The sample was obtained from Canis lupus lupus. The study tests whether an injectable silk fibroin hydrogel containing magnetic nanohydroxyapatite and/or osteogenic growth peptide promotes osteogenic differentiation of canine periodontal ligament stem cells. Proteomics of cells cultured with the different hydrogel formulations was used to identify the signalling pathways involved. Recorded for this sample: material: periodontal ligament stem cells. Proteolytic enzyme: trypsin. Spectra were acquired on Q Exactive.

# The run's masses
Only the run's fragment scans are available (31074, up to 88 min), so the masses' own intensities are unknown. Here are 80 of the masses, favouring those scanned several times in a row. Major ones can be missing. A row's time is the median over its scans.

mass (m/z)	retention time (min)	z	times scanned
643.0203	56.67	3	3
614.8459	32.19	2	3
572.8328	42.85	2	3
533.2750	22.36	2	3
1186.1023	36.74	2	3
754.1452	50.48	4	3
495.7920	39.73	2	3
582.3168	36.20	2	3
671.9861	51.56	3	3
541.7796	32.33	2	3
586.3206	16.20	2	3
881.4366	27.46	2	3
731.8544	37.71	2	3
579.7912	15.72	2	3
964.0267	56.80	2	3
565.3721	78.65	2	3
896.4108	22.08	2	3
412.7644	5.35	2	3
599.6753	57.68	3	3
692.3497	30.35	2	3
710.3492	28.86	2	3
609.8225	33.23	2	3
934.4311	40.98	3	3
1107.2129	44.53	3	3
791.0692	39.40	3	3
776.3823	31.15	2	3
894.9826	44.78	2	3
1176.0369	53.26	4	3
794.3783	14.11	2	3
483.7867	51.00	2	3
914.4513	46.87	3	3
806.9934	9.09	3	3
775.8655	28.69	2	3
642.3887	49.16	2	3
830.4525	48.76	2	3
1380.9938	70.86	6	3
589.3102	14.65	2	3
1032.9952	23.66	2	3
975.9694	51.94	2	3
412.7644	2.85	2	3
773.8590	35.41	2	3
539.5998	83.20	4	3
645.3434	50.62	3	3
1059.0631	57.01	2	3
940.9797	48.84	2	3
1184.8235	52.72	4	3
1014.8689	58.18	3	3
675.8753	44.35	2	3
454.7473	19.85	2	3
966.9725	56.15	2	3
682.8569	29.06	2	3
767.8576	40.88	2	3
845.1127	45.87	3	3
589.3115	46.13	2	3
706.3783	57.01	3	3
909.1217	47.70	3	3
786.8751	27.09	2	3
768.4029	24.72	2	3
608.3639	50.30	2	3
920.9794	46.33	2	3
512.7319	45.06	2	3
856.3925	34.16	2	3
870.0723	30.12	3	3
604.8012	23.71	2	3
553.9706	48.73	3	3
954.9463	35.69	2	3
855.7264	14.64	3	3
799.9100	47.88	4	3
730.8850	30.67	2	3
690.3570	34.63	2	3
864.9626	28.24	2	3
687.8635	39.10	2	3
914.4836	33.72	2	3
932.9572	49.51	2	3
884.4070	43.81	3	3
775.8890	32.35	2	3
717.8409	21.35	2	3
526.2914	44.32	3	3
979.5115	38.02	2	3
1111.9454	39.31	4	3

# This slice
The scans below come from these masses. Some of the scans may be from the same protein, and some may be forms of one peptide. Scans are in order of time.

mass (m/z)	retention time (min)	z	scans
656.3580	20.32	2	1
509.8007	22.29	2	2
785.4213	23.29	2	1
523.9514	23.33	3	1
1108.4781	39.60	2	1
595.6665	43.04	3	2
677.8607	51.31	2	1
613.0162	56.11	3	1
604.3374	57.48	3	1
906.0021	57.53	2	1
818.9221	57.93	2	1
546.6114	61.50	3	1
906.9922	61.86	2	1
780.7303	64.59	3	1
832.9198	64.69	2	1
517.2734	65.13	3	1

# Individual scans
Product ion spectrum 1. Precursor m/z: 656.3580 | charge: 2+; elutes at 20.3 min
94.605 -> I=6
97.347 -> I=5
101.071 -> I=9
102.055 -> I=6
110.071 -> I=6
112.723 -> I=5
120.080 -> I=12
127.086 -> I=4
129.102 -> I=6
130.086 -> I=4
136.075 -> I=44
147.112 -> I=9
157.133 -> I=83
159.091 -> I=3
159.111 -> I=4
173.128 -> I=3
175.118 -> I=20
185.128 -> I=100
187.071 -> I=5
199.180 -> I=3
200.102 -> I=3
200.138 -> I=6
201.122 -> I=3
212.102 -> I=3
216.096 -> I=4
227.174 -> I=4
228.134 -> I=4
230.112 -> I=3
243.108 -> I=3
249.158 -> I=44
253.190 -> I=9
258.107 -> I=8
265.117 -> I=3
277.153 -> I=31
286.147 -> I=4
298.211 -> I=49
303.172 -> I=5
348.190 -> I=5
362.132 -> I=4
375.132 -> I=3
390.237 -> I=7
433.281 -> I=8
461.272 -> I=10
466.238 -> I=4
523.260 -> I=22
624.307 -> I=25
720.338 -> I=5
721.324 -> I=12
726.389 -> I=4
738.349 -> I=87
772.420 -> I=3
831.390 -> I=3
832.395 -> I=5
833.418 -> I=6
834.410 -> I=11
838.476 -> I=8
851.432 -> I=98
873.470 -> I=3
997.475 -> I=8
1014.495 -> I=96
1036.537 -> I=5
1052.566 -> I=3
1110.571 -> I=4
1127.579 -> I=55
Marked peaks:
b2: 185.128
y7: 851.432
y8: 1014.495
y6: 738.349
a2: 157.133
y9: 1127.579
b3: 298.211
internal LY-CO: 249.158
immonium Y: 136.075
internal LY: 277.153
y5: 624.307
y4: 523.260
y1: 175.118
y6-NH3: 721.324
y7-NH3: 834.410
b4: 461.272
immonium Q: 101.071
y8-NH3: 997.475
a4: 433.281
internal ILY: 390.237
internal LN-CO: 200.138
y7-H2O: 833.418
y2: 303.172
y6-H2O: 720.338
y3: 466.238
internal NT: 216.096
internal LN: 228.134
y2-NH3: 286.147
internal IL: 227.174
b7-NH3: 772.420
internal IL-CO: 199.180
Likeliest peptide: AILYLNTGYQR (99%)

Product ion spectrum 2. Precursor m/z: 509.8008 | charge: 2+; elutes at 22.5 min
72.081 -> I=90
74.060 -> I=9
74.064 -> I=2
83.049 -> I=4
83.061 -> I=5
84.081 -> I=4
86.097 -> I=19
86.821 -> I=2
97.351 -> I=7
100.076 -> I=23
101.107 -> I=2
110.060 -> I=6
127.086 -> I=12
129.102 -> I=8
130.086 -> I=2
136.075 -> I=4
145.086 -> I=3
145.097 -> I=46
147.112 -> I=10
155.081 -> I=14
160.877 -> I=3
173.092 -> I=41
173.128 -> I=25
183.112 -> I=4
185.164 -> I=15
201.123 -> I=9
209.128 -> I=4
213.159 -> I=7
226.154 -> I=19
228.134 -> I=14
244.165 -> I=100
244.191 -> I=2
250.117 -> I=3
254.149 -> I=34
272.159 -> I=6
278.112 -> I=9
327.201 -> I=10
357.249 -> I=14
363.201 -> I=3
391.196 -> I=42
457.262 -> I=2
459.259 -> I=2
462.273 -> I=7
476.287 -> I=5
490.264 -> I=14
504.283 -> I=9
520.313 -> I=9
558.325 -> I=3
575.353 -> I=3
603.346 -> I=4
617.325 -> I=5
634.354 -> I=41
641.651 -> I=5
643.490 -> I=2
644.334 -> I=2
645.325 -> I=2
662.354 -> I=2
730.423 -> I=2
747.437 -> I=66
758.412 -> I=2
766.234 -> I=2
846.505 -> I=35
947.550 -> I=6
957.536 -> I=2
Marked peaks:
y2: 244.165
immonium V: 72.081
y6: 747.437
a2: 145.097
internal LNY: 391.196
y5: 634.354
b2: 173.092
y7: 846.505
b3-H2O: 254.149
internal TV-CO: 173.128
y2-H2O: 226.154
immonium L/I: 86.097
internal VL-CO: 185.164
b2-H2O: 155.081
internal LN: 228.134
internal VLNY: 490.264
y3: 357.249
y1: 147.112
internal VLN: 327.201
immonium T: 74.060
internal NY: 278.112
internal LNYL: 504.283
internal TV: 201.123
y4: 520.313
y1-H2O: 129.102
internal VL: 213.159
b3: 272.159
y8: 947.550
y5-NH3: 617.325
immonium Y: 136.075
internal TV-H2O: 183.112
immonium K-NH3: 84.081
internal NY-CO: 250.117
b6-NH3: 645.325
b6-H2O: 644.334
b7-NH3: 758.412
y1-NH3: 130.086
b6: 662.354
immonium K: 101.107
Likeliest peptide: ATVLNYLPK (99%)

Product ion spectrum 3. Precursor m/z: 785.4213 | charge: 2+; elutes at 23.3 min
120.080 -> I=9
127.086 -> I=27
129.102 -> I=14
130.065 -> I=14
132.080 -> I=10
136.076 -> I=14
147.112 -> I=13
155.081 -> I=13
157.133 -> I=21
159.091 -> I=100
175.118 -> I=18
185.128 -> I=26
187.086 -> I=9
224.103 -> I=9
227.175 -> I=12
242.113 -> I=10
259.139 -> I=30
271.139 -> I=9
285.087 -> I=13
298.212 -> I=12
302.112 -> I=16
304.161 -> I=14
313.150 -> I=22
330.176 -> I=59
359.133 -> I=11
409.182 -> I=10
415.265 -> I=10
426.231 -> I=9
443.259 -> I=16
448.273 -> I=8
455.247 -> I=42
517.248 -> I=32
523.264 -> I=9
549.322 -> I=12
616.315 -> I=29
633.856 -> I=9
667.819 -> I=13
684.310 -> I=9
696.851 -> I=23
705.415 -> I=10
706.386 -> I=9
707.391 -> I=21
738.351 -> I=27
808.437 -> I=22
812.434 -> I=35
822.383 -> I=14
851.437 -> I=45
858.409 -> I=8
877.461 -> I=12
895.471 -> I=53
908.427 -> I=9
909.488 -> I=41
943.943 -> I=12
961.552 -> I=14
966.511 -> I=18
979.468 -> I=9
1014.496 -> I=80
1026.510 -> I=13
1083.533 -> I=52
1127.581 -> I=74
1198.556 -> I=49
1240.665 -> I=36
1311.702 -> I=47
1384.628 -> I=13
Compared with scan 1, the neutral mass is about 258.13 Da heavier. Recurring here: scan 1's y1, y4, y6, y7, y8 and y9. Moved by the same mass: that scan's b2 to 443.259 (b4 here).
Marked peaks:
y8: 1014.496
y9: 1127.581
b3: 330.176
y11: 1311.702
y7: 851.437
y10: 1240.665
b2: 259.139
y6: 738.351
b3-NH3: 313.150
y1: 175.118
b4: 443.259
immonium Y: 136.076
internal AIL: 298.212
a4: 415.265
b2-NH3: 242.113
b4-NH3: 426.231
y4: 523.264
Likeliest peptide: SK(+43.01)AILYLNTGYQR (85%); alternatively (+43.01)-SKAILYLNTGYQR (5%)

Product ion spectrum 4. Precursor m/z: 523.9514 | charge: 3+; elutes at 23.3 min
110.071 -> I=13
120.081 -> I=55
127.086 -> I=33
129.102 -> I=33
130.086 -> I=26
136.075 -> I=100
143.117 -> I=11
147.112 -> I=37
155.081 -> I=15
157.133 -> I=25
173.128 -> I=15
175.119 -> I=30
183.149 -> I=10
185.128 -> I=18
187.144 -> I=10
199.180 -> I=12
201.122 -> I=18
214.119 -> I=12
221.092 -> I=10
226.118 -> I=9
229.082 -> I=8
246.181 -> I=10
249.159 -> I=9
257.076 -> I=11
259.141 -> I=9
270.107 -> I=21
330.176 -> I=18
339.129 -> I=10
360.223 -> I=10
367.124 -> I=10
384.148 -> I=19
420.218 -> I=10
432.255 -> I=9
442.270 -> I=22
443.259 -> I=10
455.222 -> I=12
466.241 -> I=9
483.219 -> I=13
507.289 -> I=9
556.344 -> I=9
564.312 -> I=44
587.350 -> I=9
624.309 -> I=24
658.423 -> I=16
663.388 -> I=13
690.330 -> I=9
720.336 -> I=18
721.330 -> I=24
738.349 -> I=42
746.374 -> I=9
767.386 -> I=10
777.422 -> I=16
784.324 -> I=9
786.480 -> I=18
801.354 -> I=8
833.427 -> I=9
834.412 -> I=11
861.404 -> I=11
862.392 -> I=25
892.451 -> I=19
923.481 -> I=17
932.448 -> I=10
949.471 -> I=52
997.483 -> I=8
Same neutral mass as scan 3, in a different charge state and at about the same time. Shared peaks include that scan's b2, b3, b4, y1 and y6.
Marked peaks:
immonium Y: 136.075
y6: 738.349
y1: 175.119
y6-NH3: 721.330
y5: 624.309
y6-H2O: 720.336
b3: 330.176
y7-NH3: 834.412
b4: 443.259
b5: 556.344
b2: 259.141
y3: 466.241
y7-H2O: 833.427
y8-NH3: 997.483
Likeliest peptide: SK(+43.01)AILYLNTGYQR (75%); alternatively (+43.01)-SKAILYLNTGYQR (10%)

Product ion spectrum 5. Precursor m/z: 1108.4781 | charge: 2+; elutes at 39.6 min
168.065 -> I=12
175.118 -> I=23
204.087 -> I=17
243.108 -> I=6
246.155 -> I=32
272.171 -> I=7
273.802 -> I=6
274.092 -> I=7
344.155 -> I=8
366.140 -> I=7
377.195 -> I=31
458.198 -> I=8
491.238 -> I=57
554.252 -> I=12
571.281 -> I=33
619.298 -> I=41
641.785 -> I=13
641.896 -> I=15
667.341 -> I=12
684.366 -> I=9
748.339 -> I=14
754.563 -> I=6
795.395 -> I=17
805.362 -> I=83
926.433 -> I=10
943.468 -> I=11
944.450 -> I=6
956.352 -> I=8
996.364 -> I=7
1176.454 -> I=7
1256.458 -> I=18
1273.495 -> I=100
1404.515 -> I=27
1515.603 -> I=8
Marked peaks:
y11: 1273.495
y7: 805.362
y4: 491.238
y5: 619.298
b5: 571.281
y2: 246.155
y3: 377.195
y12: 1404.515
y1: 175.118
y11-NH3: 1256.458
b7-NH3: 795.395
y6: 748.339
b5-NH3: 554.252
b6-NH3: 667.341
b8: 943.468
b8-NH3: 926.433
b6: 684.366
y8: 956.352
b4: 458.198
b3: 344.155
internal QN: 243.108
Likeliest peptide: NTQNLLQMPYGC(+47.98)GEQNMAR (90%)

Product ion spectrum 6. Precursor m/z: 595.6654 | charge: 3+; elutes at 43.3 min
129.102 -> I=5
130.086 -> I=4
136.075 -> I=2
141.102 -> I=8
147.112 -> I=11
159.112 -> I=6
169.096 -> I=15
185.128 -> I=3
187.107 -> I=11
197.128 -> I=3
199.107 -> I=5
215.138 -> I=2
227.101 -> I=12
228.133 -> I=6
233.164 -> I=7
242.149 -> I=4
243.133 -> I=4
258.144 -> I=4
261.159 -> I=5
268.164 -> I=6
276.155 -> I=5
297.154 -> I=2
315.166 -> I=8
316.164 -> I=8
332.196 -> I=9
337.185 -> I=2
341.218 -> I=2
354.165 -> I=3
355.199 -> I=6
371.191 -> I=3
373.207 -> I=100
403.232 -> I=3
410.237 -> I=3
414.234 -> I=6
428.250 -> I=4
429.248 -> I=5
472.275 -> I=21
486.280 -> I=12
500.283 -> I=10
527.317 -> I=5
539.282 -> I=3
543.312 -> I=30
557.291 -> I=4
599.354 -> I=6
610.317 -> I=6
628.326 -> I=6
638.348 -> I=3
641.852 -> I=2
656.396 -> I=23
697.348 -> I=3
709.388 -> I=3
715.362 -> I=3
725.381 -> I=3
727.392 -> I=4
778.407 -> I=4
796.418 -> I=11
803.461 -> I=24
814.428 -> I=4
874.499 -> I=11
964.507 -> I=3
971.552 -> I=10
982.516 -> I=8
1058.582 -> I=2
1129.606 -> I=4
Marked peaks:
y3: 373.207
y5: 543.312
y7: 803.461
y6: 656.396
y4: 472.275
b2-H2O: 169.096
internal PE: 227.101
y9 2+: 486.280
b8-H2O: 796.418
y1: 147.112
b2: 187.107
y8: 874.499
internal PAFLA: 500.283
y9: 971.552
internal AFL: 332.196
internal SVQ: 315.166
b10: 982.516
internal PAF: 316.164
internal FL-CO: 233.164
b3-H2O: 268.164
internal VQ: 228.133
b4: 414.234
y3-H2O: 355.199
a2: 159.112
internal PAFLAV: 599.354
internal PE-CO: 199.107
b5: 527.317
y1-H2O: 129.102
internal PAFL: 429.248
internal FL: 261.159
y2: 276.155
b7: 727.392
internal SVQL: 428.250
b8: 814.428
y2-H2O: 258.144
internal QL: 242.149
y1-NH3: 130.086
internal LE: 243.133
internal LA: 185.128
internal QLE: 371.191
internal VP: 197.128
internal AFLA: 403.232
b6-H2O: 638.348
b10-H2O: 964.507
b7-H2O: 709.388
internal SVQ-H2O: 297.154
y10: 1058.582
internal LE-CO: 215.138
internal VQL: 341.218
Likeliest peptide: VSVQLEASPAFLAVPEK (99%)

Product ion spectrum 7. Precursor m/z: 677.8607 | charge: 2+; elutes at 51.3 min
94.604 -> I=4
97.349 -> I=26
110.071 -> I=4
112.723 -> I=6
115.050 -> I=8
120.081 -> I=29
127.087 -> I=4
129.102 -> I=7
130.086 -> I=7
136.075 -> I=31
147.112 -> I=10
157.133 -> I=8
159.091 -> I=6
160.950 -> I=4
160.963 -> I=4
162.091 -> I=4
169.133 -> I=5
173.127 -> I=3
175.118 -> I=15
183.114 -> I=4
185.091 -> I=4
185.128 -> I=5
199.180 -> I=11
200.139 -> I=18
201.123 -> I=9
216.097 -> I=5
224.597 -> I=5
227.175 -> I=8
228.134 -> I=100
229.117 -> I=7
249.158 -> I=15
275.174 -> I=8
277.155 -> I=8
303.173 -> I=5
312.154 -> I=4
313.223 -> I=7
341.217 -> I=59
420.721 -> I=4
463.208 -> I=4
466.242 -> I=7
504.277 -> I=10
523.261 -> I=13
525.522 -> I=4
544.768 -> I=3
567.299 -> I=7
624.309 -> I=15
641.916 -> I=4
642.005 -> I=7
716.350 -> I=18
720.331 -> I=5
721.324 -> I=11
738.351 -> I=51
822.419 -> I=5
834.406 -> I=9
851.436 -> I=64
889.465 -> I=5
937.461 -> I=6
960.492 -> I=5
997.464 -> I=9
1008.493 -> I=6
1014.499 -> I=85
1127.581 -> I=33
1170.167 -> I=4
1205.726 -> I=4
Compared with scan 1, this peptide measures about 43.01 Da heavier. Shared peaks include scan 1's y2, y3, y4, y5, y6, y7, y8 and y9. Shifted by that mass: scan 1's b2 to 228.134, b3 to 341.217, b4 to 504.277.
Marked peaks:
b2: 228.134
y8: 1014.499
y7: 851.436
b3: 341.217
y6: 738.351
y9: 1127.581
immonium Y: 136.075
a2: 200.139
y5: 624.309
internal LY-CO: 249.158
y1: 175.118
y4: 523.261
y6-NH3: 721.324
internal IL-CO: 199.180
b4: 504.277
y7-NH3: 834.406
y8-NH3: 997.464
internal IL: 227.175
internal LY: 277.155
b1: 115.050
a3: 313.223
y3: 466.242
y2: 303.173
internal NT: 216.097
Likeliest peptide: (+43.01)-AILYLNTGYQR (90%)

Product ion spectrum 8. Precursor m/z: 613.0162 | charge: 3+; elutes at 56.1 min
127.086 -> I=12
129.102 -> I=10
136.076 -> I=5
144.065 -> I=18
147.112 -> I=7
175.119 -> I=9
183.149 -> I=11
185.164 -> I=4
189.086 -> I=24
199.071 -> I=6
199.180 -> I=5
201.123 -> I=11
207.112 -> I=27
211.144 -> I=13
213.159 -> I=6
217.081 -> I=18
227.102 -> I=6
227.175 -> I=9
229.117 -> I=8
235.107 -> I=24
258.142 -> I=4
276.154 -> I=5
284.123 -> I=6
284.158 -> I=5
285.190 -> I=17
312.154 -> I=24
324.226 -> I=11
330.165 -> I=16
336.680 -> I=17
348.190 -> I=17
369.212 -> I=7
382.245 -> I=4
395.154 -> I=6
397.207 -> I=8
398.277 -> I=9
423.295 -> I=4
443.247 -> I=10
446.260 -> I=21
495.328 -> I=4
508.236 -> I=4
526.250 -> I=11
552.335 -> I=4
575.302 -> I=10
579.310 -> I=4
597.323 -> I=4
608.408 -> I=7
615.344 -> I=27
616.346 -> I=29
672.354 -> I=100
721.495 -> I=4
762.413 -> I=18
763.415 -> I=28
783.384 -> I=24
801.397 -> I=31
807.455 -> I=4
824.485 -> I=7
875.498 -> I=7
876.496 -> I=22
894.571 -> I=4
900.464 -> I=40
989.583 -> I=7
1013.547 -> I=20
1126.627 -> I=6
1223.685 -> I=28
Marked peaks:
y6: 672.354
y8: 900.464
y7: 801.397
y11: 1223.685
a2: 189.086
y7-H2O: 783.384
b3-H2O: 312.154
y4: 446.260
y9: 1013.547
b2: 217.081
internal IK(+43.01): 285.190
y6 2+: 336.680
b3: 330.165
internal PL: 211.144
internal PL-CO: 183.149
internal PEGLE: 526.250
internal VE-CO: 201.123
internal PLL: 324.226
y1-H2O: 129.102
y5: 575.302
b4: 443.247
internal IIK(+43.01): 398.277
internal II: 227.175
internal VE: 229.117
internal PEGL: 397.207
b7: 824.485
y1: 147.112
y10: 1126.627
internal EP: 227.102
internal PEG: 284.123
b2-H2O: 199.071
internal LV: 213.159
y2: 276.154
internal II-CO: 199.180
internal IIK(+43.01)P: 495.328
b5-NH3: 597.323
y2-H2O: 258.142
internal LV-CO: 185.164
internal PLLVE: 552.335
internal PLLV: 423.295
internal IK(+43.01)P: 382.245
b7-NH3: 807.455
Likeliest peptide: DTIIK(+43.01)PLLVEPEGLEK (90%)

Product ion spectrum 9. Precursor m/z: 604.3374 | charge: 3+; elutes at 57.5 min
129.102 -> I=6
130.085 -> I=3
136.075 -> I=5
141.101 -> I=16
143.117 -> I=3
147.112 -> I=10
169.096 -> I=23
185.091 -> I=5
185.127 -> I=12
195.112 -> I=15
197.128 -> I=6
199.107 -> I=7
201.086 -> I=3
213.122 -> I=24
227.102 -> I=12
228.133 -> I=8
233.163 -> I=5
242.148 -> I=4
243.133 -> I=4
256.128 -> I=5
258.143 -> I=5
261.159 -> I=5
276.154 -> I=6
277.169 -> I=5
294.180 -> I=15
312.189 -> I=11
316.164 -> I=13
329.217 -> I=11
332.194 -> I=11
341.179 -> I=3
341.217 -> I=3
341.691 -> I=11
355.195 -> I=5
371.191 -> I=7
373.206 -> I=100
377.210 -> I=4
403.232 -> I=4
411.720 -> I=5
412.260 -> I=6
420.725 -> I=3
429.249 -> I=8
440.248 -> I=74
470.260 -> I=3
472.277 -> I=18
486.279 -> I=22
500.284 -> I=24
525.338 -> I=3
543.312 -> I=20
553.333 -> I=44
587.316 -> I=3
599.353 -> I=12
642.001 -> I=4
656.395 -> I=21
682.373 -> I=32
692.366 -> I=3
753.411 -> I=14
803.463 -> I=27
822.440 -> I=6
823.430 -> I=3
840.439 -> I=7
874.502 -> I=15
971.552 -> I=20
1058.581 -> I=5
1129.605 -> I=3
Relative to scan 6, this peptide measures about 26.02 Da heavier. The peaks in common include that scan's y4, y5, y6, y7, y8, y9, y9 2+ and y10. Shifted by that mass: scan 6's b2 to 213.122, b4 to 440.248, b5 to 553.333, b7 to 753.411, b8 to 840.439.
Marked peaks:
y3: 373.206
b4: 440.248
b5: 553.333
b6: 682.373
y7: 803.463
internal PAFLA: 500.284
b2: 213.122
internal PA: 169.096
y9 2+: 486.279
y6: 656.395
y9: 971.552
y5: 543.312
y4: 472.277
internal PA-CO: 141.101
b3-H2O: 294.180
y8: 874.502
b2-H2O: 195.112
b7: 753.411
internal PAF: 316.164
internal PAFLAV: 599.353
internal PE: 227.102
a2: 185.127
b3: 312.189
internal AFL: 332.194
y1: 147.112
internal PAFL: 429.249
internal VQ: 228.133
internal QLE: 371.191
b8: 840.439
internal PE-CO: 199.107
y1-H2O: 129.102
y2: 276.154
internal VP: 197.128
internal FL-CO: 233.163
internal FL: 261.159
y2-H2O: 258.143
internal ASP: 256.128
y10: 1058.581
internal SP: 185.091
y3-H2O: 355.195
internal LE: 243.133
internal QL: 242.148
internal AFLA: 403.232
y1-NH3: 130.085
internal VQL: 341.217
internal VQLE: 470.260
a5: 525.338
internal EA: 201.086
Likeliest peptide: (+26.02)-VSVQLEASPAFLAVPEK (90%)

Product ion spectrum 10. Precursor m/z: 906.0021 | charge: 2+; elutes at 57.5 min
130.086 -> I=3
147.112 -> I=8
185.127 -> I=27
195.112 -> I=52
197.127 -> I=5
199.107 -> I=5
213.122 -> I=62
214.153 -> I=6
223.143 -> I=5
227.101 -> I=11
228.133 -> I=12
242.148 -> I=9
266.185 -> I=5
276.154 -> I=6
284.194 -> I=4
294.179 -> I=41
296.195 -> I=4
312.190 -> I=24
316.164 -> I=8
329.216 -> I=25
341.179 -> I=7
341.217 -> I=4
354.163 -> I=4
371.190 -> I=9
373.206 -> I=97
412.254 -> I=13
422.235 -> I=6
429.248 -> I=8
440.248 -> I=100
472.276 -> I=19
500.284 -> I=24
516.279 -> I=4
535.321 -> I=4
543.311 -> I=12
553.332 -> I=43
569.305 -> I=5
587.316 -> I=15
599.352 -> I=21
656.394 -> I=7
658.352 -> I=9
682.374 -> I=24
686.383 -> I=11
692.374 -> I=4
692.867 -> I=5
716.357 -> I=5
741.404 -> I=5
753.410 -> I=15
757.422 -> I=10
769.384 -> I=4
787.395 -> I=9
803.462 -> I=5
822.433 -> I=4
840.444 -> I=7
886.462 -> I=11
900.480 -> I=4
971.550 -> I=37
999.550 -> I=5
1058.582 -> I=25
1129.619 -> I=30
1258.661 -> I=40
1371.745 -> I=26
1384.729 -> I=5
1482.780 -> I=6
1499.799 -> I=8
Same neutral mass as scan 9, in a different charge state and at about the same time. Shared peaks include scan 9's y2, y3, y4, y5, y6, y7, y9 and y10.
Marked peaks:
b4: 440.248
y3: 373.206
b2: 213.122
b2-H2O: 195.112
b5: 553.332
b3-H2O: 294.179
y12: 1258.661
y9: 971.550
y11: 1129.619
a2: 185.127
y13: 1371.745
y10: 1058.582
b6: 682.374
internal PAFLA: 500.284
b3: 312.190
internal PAFLAV: 599.352
y4: 472.276
b7: 753.410
a4: 412.254
internal VQ: 228.133
y5: 543.311
y13 2+: 686.383
internal PE: 227.101
internal QLE: 371.190
internal QL: 242.148
y14: 1499.799
internal PAFL: 429.248
y1: 147.112
internal PAF: 316.164
b8: 840.444
y6: 656.394
y2: 276.154
internal QL-CO: 214.153
y14-NH3: 1482.780
b4-H2O: 422.235
y14-H2O 2+: 741.404
internal VP: 197.127
internal PE-CO: 199.107
y7: 803.462
a3: 284.194
b8-H2O: 822.433
internal VQL: 341.217
b5-H2O: 535.321
y1-NH3: 130.086
Likeliest peptide: (+26.02)-VSVQLEASPAFLAVPEK (90%)

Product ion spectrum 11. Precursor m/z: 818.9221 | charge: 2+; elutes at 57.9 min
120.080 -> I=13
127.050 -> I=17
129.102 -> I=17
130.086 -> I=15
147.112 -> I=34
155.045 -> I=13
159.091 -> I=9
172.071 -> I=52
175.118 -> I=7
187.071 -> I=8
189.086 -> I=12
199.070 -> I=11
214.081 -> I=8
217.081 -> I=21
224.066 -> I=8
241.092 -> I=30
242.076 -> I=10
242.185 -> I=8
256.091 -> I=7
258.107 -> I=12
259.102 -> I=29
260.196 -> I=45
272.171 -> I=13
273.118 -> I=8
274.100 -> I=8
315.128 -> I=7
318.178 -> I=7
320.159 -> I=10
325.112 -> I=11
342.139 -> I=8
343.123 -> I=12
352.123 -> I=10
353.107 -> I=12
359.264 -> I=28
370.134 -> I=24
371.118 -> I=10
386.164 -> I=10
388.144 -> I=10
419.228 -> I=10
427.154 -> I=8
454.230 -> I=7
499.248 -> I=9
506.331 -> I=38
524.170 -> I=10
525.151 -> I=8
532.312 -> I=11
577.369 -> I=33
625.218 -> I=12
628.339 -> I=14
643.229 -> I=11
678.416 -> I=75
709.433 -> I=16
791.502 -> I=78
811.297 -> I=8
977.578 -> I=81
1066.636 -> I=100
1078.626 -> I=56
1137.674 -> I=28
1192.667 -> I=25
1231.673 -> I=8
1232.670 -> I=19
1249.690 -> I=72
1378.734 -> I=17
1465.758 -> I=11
Marked peaks:
y8: 977.578
y7: 791.502
y6: 678.416
y11: 1249.690
y9: 1078.626
b2: 172.071
y2: 260.196
y4: 506.331
y1: 147.112
y5: 577.369
b3-H2O: 241.092
b3: 259.102
y3: 359.264
y10: 1192.667
b4-H2O: 370.134
internal SE: 217.081
y11-NH3: 1232.670
y1-H2O: 129.102
y12: 1378.734
y1-NH3: 130.086
immonium F: 120.080
b2-NH3: 155.045
internal SE-CO: 189.086
b7-NH3: 643.229
y13: 1465.758
internal SE-H2O: 199.070
internal TAFV: 419.228
b4-NH3: 371.118
internal TAF: 320.159
b4: 388.144
b3-NH3: 242.076
immonium W: 159.091
y11-H2O: 1231.673
internal GNT: 273.118
internal EG: 187.071
y2-H2O: 242.185
internal SEG: 274.100
b5-H2O: 427.154
internal SEG-H2O: 256.091
internal AFV: 318.178
Likeliest peptide: GNSEGNTWLTAFVLK (99%)

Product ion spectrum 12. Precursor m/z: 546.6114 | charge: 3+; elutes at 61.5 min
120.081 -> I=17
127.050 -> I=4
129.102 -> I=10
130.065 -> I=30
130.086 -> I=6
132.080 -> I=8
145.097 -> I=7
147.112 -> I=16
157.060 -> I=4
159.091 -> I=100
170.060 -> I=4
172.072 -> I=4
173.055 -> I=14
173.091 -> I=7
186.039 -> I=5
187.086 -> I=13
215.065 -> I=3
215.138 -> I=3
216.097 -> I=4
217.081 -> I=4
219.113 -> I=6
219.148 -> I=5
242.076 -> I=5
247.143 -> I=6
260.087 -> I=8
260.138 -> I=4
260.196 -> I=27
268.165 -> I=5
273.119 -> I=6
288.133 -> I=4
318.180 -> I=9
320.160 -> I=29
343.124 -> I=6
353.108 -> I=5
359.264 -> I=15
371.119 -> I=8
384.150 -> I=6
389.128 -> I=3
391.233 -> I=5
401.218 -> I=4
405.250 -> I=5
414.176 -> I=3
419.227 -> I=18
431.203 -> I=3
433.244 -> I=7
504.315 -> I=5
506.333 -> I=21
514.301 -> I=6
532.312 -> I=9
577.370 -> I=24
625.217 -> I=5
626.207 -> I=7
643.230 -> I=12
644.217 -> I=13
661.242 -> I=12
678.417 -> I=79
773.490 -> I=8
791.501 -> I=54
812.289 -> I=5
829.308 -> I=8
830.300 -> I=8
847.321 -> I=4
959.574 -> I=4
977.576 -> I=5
Against scan 11, the neutral mass is about 0.98 Da heavier. The peaks in common include that scan's y1, y2, y3, y4, y5, y6, y7 and y8. Moved by the same mass: scan 11's b2 to 173.055, b3 to 260.087, b4 to 389.128.
Marked peaks:
immonium W: 159.091
y6: 678.417
y7: 791.501
internal TAF: 320.160
y2: 260.196
y5: 577.370
y4: 506.333
internal TAFV: 419.227
immonium F: 120.081
y1: 147.112
y3: 359.264
b2: 173.055
b7-NH3: 644.217
b7-H2O: 643.230
b7: 661.242
y1-H2O: 129.102
internal AFV: 318.180
b3: 260.087
y7-H2O: 773.490
b8-NH3: 830.300
b8-H2O: 829.308
b4-H2O: 371.119
internal TA: 173.091
internal TA-CO: 145.097
internal LTAF: 433.244
internal FV: 247.143
internal AF: 219.113
internal GNT: 273.119
y1-NH3: 130.086
internal FV-CO: 219.148
b3-H2O: 242.076
y8: 977.576
internal TW: 288.133
internal SE: 217.081
internal TW-CO: 260.138
y8-H2O: 959.574
b8: 847.321
internal NT: 216.097
internal TWL: 401.218
internal GN: 172.072
internal LT: 215.138
b4: 389.128
Likeliest peptide: GN(+0.98)SEGNTWLTAFVLK (98%)

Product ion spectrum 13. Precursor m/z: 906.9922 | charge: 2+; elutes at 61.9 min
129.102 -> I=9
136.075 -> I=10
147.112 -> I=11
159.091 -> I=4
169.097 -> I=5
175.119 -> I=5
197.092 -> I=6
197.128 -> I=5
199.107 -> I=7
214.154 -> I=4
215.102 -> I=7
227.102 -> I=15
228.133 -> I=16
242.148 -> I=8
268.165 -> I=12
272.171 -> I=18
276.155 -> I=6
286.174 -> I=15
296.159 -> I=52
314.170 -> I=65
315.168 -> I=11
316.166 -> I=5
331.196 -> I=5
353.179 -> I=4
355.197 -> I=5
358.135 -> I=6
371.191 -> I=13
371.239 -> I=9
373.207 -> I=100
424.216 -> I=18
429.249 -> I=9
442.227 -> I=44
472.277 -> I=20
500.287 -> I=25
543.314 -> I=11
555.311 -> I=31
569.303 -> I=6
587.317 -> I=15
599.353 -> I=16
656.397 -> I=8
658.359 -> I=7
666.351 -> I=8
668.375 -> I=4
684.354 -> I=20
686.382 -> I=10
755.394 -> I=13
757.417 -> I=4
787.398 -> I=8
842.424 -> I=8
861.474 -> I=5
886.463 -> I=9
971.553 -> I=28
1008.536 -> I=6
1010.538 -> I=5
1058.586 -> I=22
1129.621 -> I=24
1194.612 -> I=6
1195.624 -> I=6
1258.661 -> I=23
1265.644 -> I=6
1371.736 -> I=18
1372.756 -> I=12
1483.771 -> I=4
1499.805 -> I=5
Compared with scan 6, the neutral mass is about 28.00 Da heavier. Recurring here: that scan's y1, y2, y3, y4, y5, y6, y9 and y10. Moved by the same mass: scan 6's b2 to 215.102, b4 to 442.227, b5 to 555.311, b7 to 755.394, b8 to 842.424.
Marked peaks:
y3: 373.207
b3: 314.170
b3-H2O: 296.159
b4: 442.227
b5: 555.311
y9: 971.553
internal PAFLA: 500.287
y11: 1129.621
y12: 1258.661
y10: 1058.586
y4: 472.277
b6: 684.354
b4-H2O: 424.216
y13: 1371.736
internal PAFLAV: 599.353
internal VQ: 228.133
internal PE: 227.102
a3: 286.174
internal QLE: 371.191
b7: 755.394
internal AVP: 268.165
y1: 147.112
y5: 543.314
y13 2+: 686.382
internal PAFL: 429.249
y1-H2O: 129.102
internal QL: 242.148
y6: 656.397
b6-H2O: 666.351
b8: 842.424
internal PE-CO: 199.107
b2: 215.102
y2: 276.155
b2-H2O: 197.092
internal VP: 197.128
y14: 1499.805
internal PAF: 316.166
y3-H2O: 355.197
internal PA: 169.097
internal QL-CO: 214.154
internal QLE-H2O: 353.179
Likeliest peptide: (+27.99)-VSVQLEASPAFLAVPEK (90%)

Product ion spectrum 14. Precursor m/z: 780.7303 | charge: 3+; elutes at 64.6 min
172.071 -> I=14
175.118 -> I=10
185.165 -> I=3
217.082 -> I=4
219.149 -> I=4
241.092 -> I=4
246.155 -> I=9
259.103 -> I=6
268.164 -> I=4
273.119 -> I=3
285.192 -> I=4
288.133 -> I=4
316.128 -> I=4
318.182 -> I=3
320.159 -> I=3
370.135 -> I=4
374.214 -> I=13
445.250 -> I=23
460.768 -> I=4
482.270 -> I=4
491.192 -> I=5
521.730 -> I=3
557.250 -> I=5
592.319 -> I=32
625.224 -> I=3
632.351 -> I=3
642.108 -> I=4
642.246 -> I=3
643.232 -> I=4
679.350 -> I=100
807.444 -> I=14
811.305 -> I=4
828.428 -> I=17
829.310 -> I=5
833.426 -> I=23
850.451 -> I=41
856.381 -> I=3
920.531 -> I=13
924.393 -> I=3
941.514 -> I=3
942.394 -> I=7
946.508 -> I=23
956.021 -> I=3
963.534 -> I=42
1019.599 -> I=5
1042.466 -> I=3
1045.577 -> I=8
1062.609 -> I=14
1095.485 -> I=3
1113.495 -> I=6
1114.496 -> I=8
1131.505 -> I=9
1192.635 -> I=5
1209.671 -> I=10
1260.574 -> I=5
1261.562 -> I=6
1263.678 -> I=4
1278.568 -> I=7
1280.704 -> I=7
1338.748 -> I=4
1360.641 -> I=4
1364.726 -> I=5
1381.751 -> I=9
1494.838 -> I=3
Against scan 11, this peptide measures about 703.34 Da heavier. Recurring here: scan 11's b2 and b3. Shifted by that mass: that scan's y1 to 850.451 (y7 here), y2 to 963.534 (y8 here), y3 to 1062.609 (y9 here), y4 to 1209.671 (y10 here), y5 to 1280.704 (y11 here).
Marked peaks:
y6: 679.350
y8: 963.534
y7: 850.451
y5: 592.319
y8-NH3: 946.508
y7-NH3: 833.426
y4: 445.250
b2: 172.071
y9: 1062.609
y3: 374.214
y1: 175.118
y10: 1209.671
b11: 1131.505
y12: 1381.751
y2: 246.155
b11-H2O isotope: 1114.496
y9-NH3: 1045.577
b12: 1278.568
b9-NH3: 942.394
y11: 1280.704
b3: 259.103
b11-H2O: 1113.495
b8-NH3: 829.310
y12-NH3: 1364.726
y10-NH3: 1192.635
y8 2+: 482.270
b4-H2O: 370.135
internal LK(+43.01): 285.192
y11-NH3: 1263.678
b3-H2O: 241.092
internal SE: 217.082
b7-NH3: 643.232
internal TW: 288.133
internal TAF: 320.159
b7-H2O: 642.246
y13: 1494.838
internal GNT: 273.119
internal AFV: 318.182
Likeliest peptide: GNSEGNTWLTAFVLK(+43.01)SFAQAR (90%)

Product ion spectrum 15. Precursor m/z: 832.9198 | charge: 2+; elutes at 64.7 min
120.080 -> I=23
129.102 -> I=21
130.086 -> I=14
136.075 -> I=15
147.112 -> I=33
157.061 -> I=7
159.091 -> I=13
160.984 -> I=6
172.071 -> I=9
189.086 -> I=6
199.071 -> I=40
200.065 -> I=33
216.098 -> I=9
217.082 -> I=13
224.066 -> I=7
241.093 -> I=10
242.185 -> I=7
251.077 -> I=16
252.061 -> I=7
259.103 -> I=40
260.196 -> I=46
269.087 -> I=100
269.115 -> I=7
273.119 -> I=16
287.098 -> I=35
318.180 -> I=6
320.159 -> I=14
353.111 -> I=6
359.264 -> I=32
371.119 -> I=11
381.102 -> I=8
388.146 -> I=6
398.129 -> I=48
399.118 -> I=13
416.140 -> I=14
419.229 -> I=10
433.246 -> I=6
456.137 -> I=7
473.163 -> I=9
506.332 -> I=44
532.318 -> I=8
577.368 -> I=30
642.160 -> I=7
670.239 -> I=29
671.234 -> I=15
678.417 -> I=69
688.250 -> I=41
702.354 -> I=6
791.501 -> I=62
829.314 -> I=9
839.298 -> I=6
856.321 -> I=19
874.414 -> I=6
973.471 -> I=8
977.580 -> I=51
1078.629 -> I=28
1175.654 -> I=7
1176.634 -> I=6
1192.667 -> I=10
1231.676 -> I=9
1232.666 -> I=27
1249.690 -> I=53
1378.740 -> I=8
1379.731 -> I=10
Compared with scan 11, the neutral mass is about 28.00 Da heavier. The peaks in common include scan 11's y5, y6, y7, y8, y9, y10, y11 and y12. Shifted by that mass: scan 11's b2 to 200.065, b3 to 287.098, b4 to 416.140.
Marked peaks:
b3-H2O: 269.087
y6: 678.417
y7: 791.501
y11: 1249.690
y8: 977.580
b4-H2O: 398.129
y2: 260.196
y4: 506.332
b7: 688.250
internal SE-H2O: 199.071
a3: 259.103
b3: 287.098
y1: 147.112
b2: 200.065
y3: 359.264
y5: 577.368
b7-H2O: 670.239
y9: 1078.629
y11-NH3: 1232.666
immonium F: 120.080
y1-H2O: 129.102
b8-H2O: 856.321
internal GNT: 273.119
y1-NH3: 130.086
internal TAF: 320.159
b4: 416.140
internal SE: 217.082
immonium W: 159.091
y10: 1192.667
internal TAFV: 419.229
a2: 172.071
b5: 473.163
y11-H2O: 1231.676
internal NT: 216.098
y12: 1378.740
b5-NH3: 456.137
y2-H2O: 242.185
internal AFV: 318.180
internal LTAF: 433.246
a4: 388.146
internal SE-CO: 189.086
Likeliest peptide: (+27.99)-GNSEGNTWLTAFVLK (90%)

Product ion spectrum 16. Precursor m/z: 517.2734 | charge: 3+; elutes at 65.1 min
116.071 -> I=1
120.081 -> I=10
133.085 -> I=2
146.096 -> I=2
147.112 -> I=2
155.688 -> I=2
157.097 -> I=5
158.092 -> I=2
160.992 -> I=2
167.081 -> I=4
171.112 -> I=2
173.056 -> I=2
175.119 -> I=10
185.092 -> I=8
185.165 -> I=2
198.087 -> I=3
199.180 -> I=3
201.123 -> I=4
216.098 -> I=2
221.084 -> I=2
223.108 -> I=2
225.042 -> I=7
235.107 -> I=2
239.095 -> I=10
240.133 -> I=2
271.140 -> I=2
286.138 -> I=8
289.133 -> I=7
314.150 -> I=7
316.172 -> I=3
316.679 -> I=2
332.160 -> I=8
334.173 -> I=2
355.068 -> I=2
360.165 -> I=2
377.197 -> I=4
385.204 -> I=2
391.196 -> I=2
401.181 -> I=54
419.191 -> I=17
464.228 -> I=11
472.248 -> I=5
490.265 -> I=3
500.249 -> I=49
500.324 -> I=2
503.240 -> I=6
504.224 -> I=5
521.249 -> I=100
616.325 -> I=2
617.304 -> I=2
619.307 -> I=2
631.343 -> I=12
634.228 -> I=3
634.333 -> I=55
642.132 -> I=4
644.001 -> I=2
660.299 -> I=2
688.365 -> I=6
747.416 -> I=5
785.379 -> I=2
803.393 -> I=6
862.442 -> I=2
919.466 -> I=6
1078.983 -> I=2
Marked peaks:
y5: 521.249
y6: 634.333
b4-H2O: 401.181
b5-H2O: 500.249
b4: 419.191
b6: 631.343
y4: 464.228
immonium F: 120.081
y1: 175.119
internal LGD: 286.138
b3: 332.160
b2: 185.092
b3-H2O: 314.150
y2-NH3: 289.133
b8: 803.393
y5-H2O: 503.240
y9: 919.466
b7: 688.365
a2: 157.097
y5-NH3: 504.224
y7: 747.416
b2-H2O: 167.081
y3: 377.197
internal GSA-H2O: 198.087
internal SF: 235.107
a4: 391.196
y8: 862.442
y1-NH3: 158.092
y6-H2O: 616.325
internal LG: 171.112
internal GD: 173.056
internal GSA: 216.098
y3-NH3: 360.165
internal VLGD: 385.204
y6-NH3: 617.304
internal FSV: 334.173
b8-H2O: 785.379
Likeliest peptide: (+26.02)-ASFSVLGDILGSAMR (90%)

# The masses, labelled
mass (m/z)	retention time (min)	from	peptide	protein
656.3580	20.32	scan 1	AILYLNTGYQR	A2M of Bos taurus, a contaminant
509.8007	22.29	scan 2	ATVLNYLPK	A2M of Bos taurus, a contaminant
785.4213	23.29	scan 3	SK(+43.01)AILYLNTGYQR (site uncertain)	A2M of Bos taurus, a contaminant
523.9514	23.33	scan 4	SK(+43.01)AILYLNTGYQR (site uncertain)	A2M of Bos taurus, a contaminant
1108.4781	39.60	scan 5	NTQNLLQMPYGC(+47.98)GEQNMAR	A2M of Bos taurus, a contaminant
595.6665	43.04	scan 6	VSVQLEASPAFLAVPEK	A2M of Bos taurus, a contaminant
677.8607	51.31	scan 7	(+43.01)-AILYLNTGYQR	A2M of Bos taurus, a contaminant
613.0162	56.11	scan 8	DTIIK(+43.01)PLLVEPEGLEK	A2M of Bos taurus, a contaminant
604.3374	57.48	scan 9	(+26.02)-VSVQLEASPAFLAVPEK	A2M of Bos taurus, a contaminant
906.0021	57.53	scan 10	(+26.02)-VSVQLEASPAFLAVPEK	A2M of Bos taurus, a contaminant
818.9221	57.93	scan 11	GNSEGNTWLTAFVLK	A2M of Bos taurus, a contaminant
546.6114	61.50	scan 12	GN(+0.98)SEGNTWLTAFVLK	A2M of Bos taurus, a contaminant
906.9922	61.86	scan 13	(+27.99)-VSVQLEASPAFLAVPEK	A2M of Bos taurus, a contaminant
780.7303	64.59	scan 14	GNSEGNTWLTAFVLK(+43.01)SFAQAR	A2M of Bos taurus, a contaminant
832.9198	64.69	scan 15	(+27.99)-GNSEGNTWLTAFVLK	A2M of Bos taurus, a contaminant
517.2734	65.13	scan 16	(+26.02)-ASFSVLGDILGSAMR	A2M of Bos taurus, a contaminant

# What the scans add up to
- Scans 1, 2, 3, 4, 5, 6, 7, 8, 9, 10, 11, 12, 13, 14, 15 and 16: 9 peptides of Alpha-2-macroglobulin (A2M, Q7SIH1, Bos taurus), a common contaminant. These scans cover residues 814-822, 826-842, 898-913, 983-1016, 1039-1051 and 1070-1090 of its 1510 residues.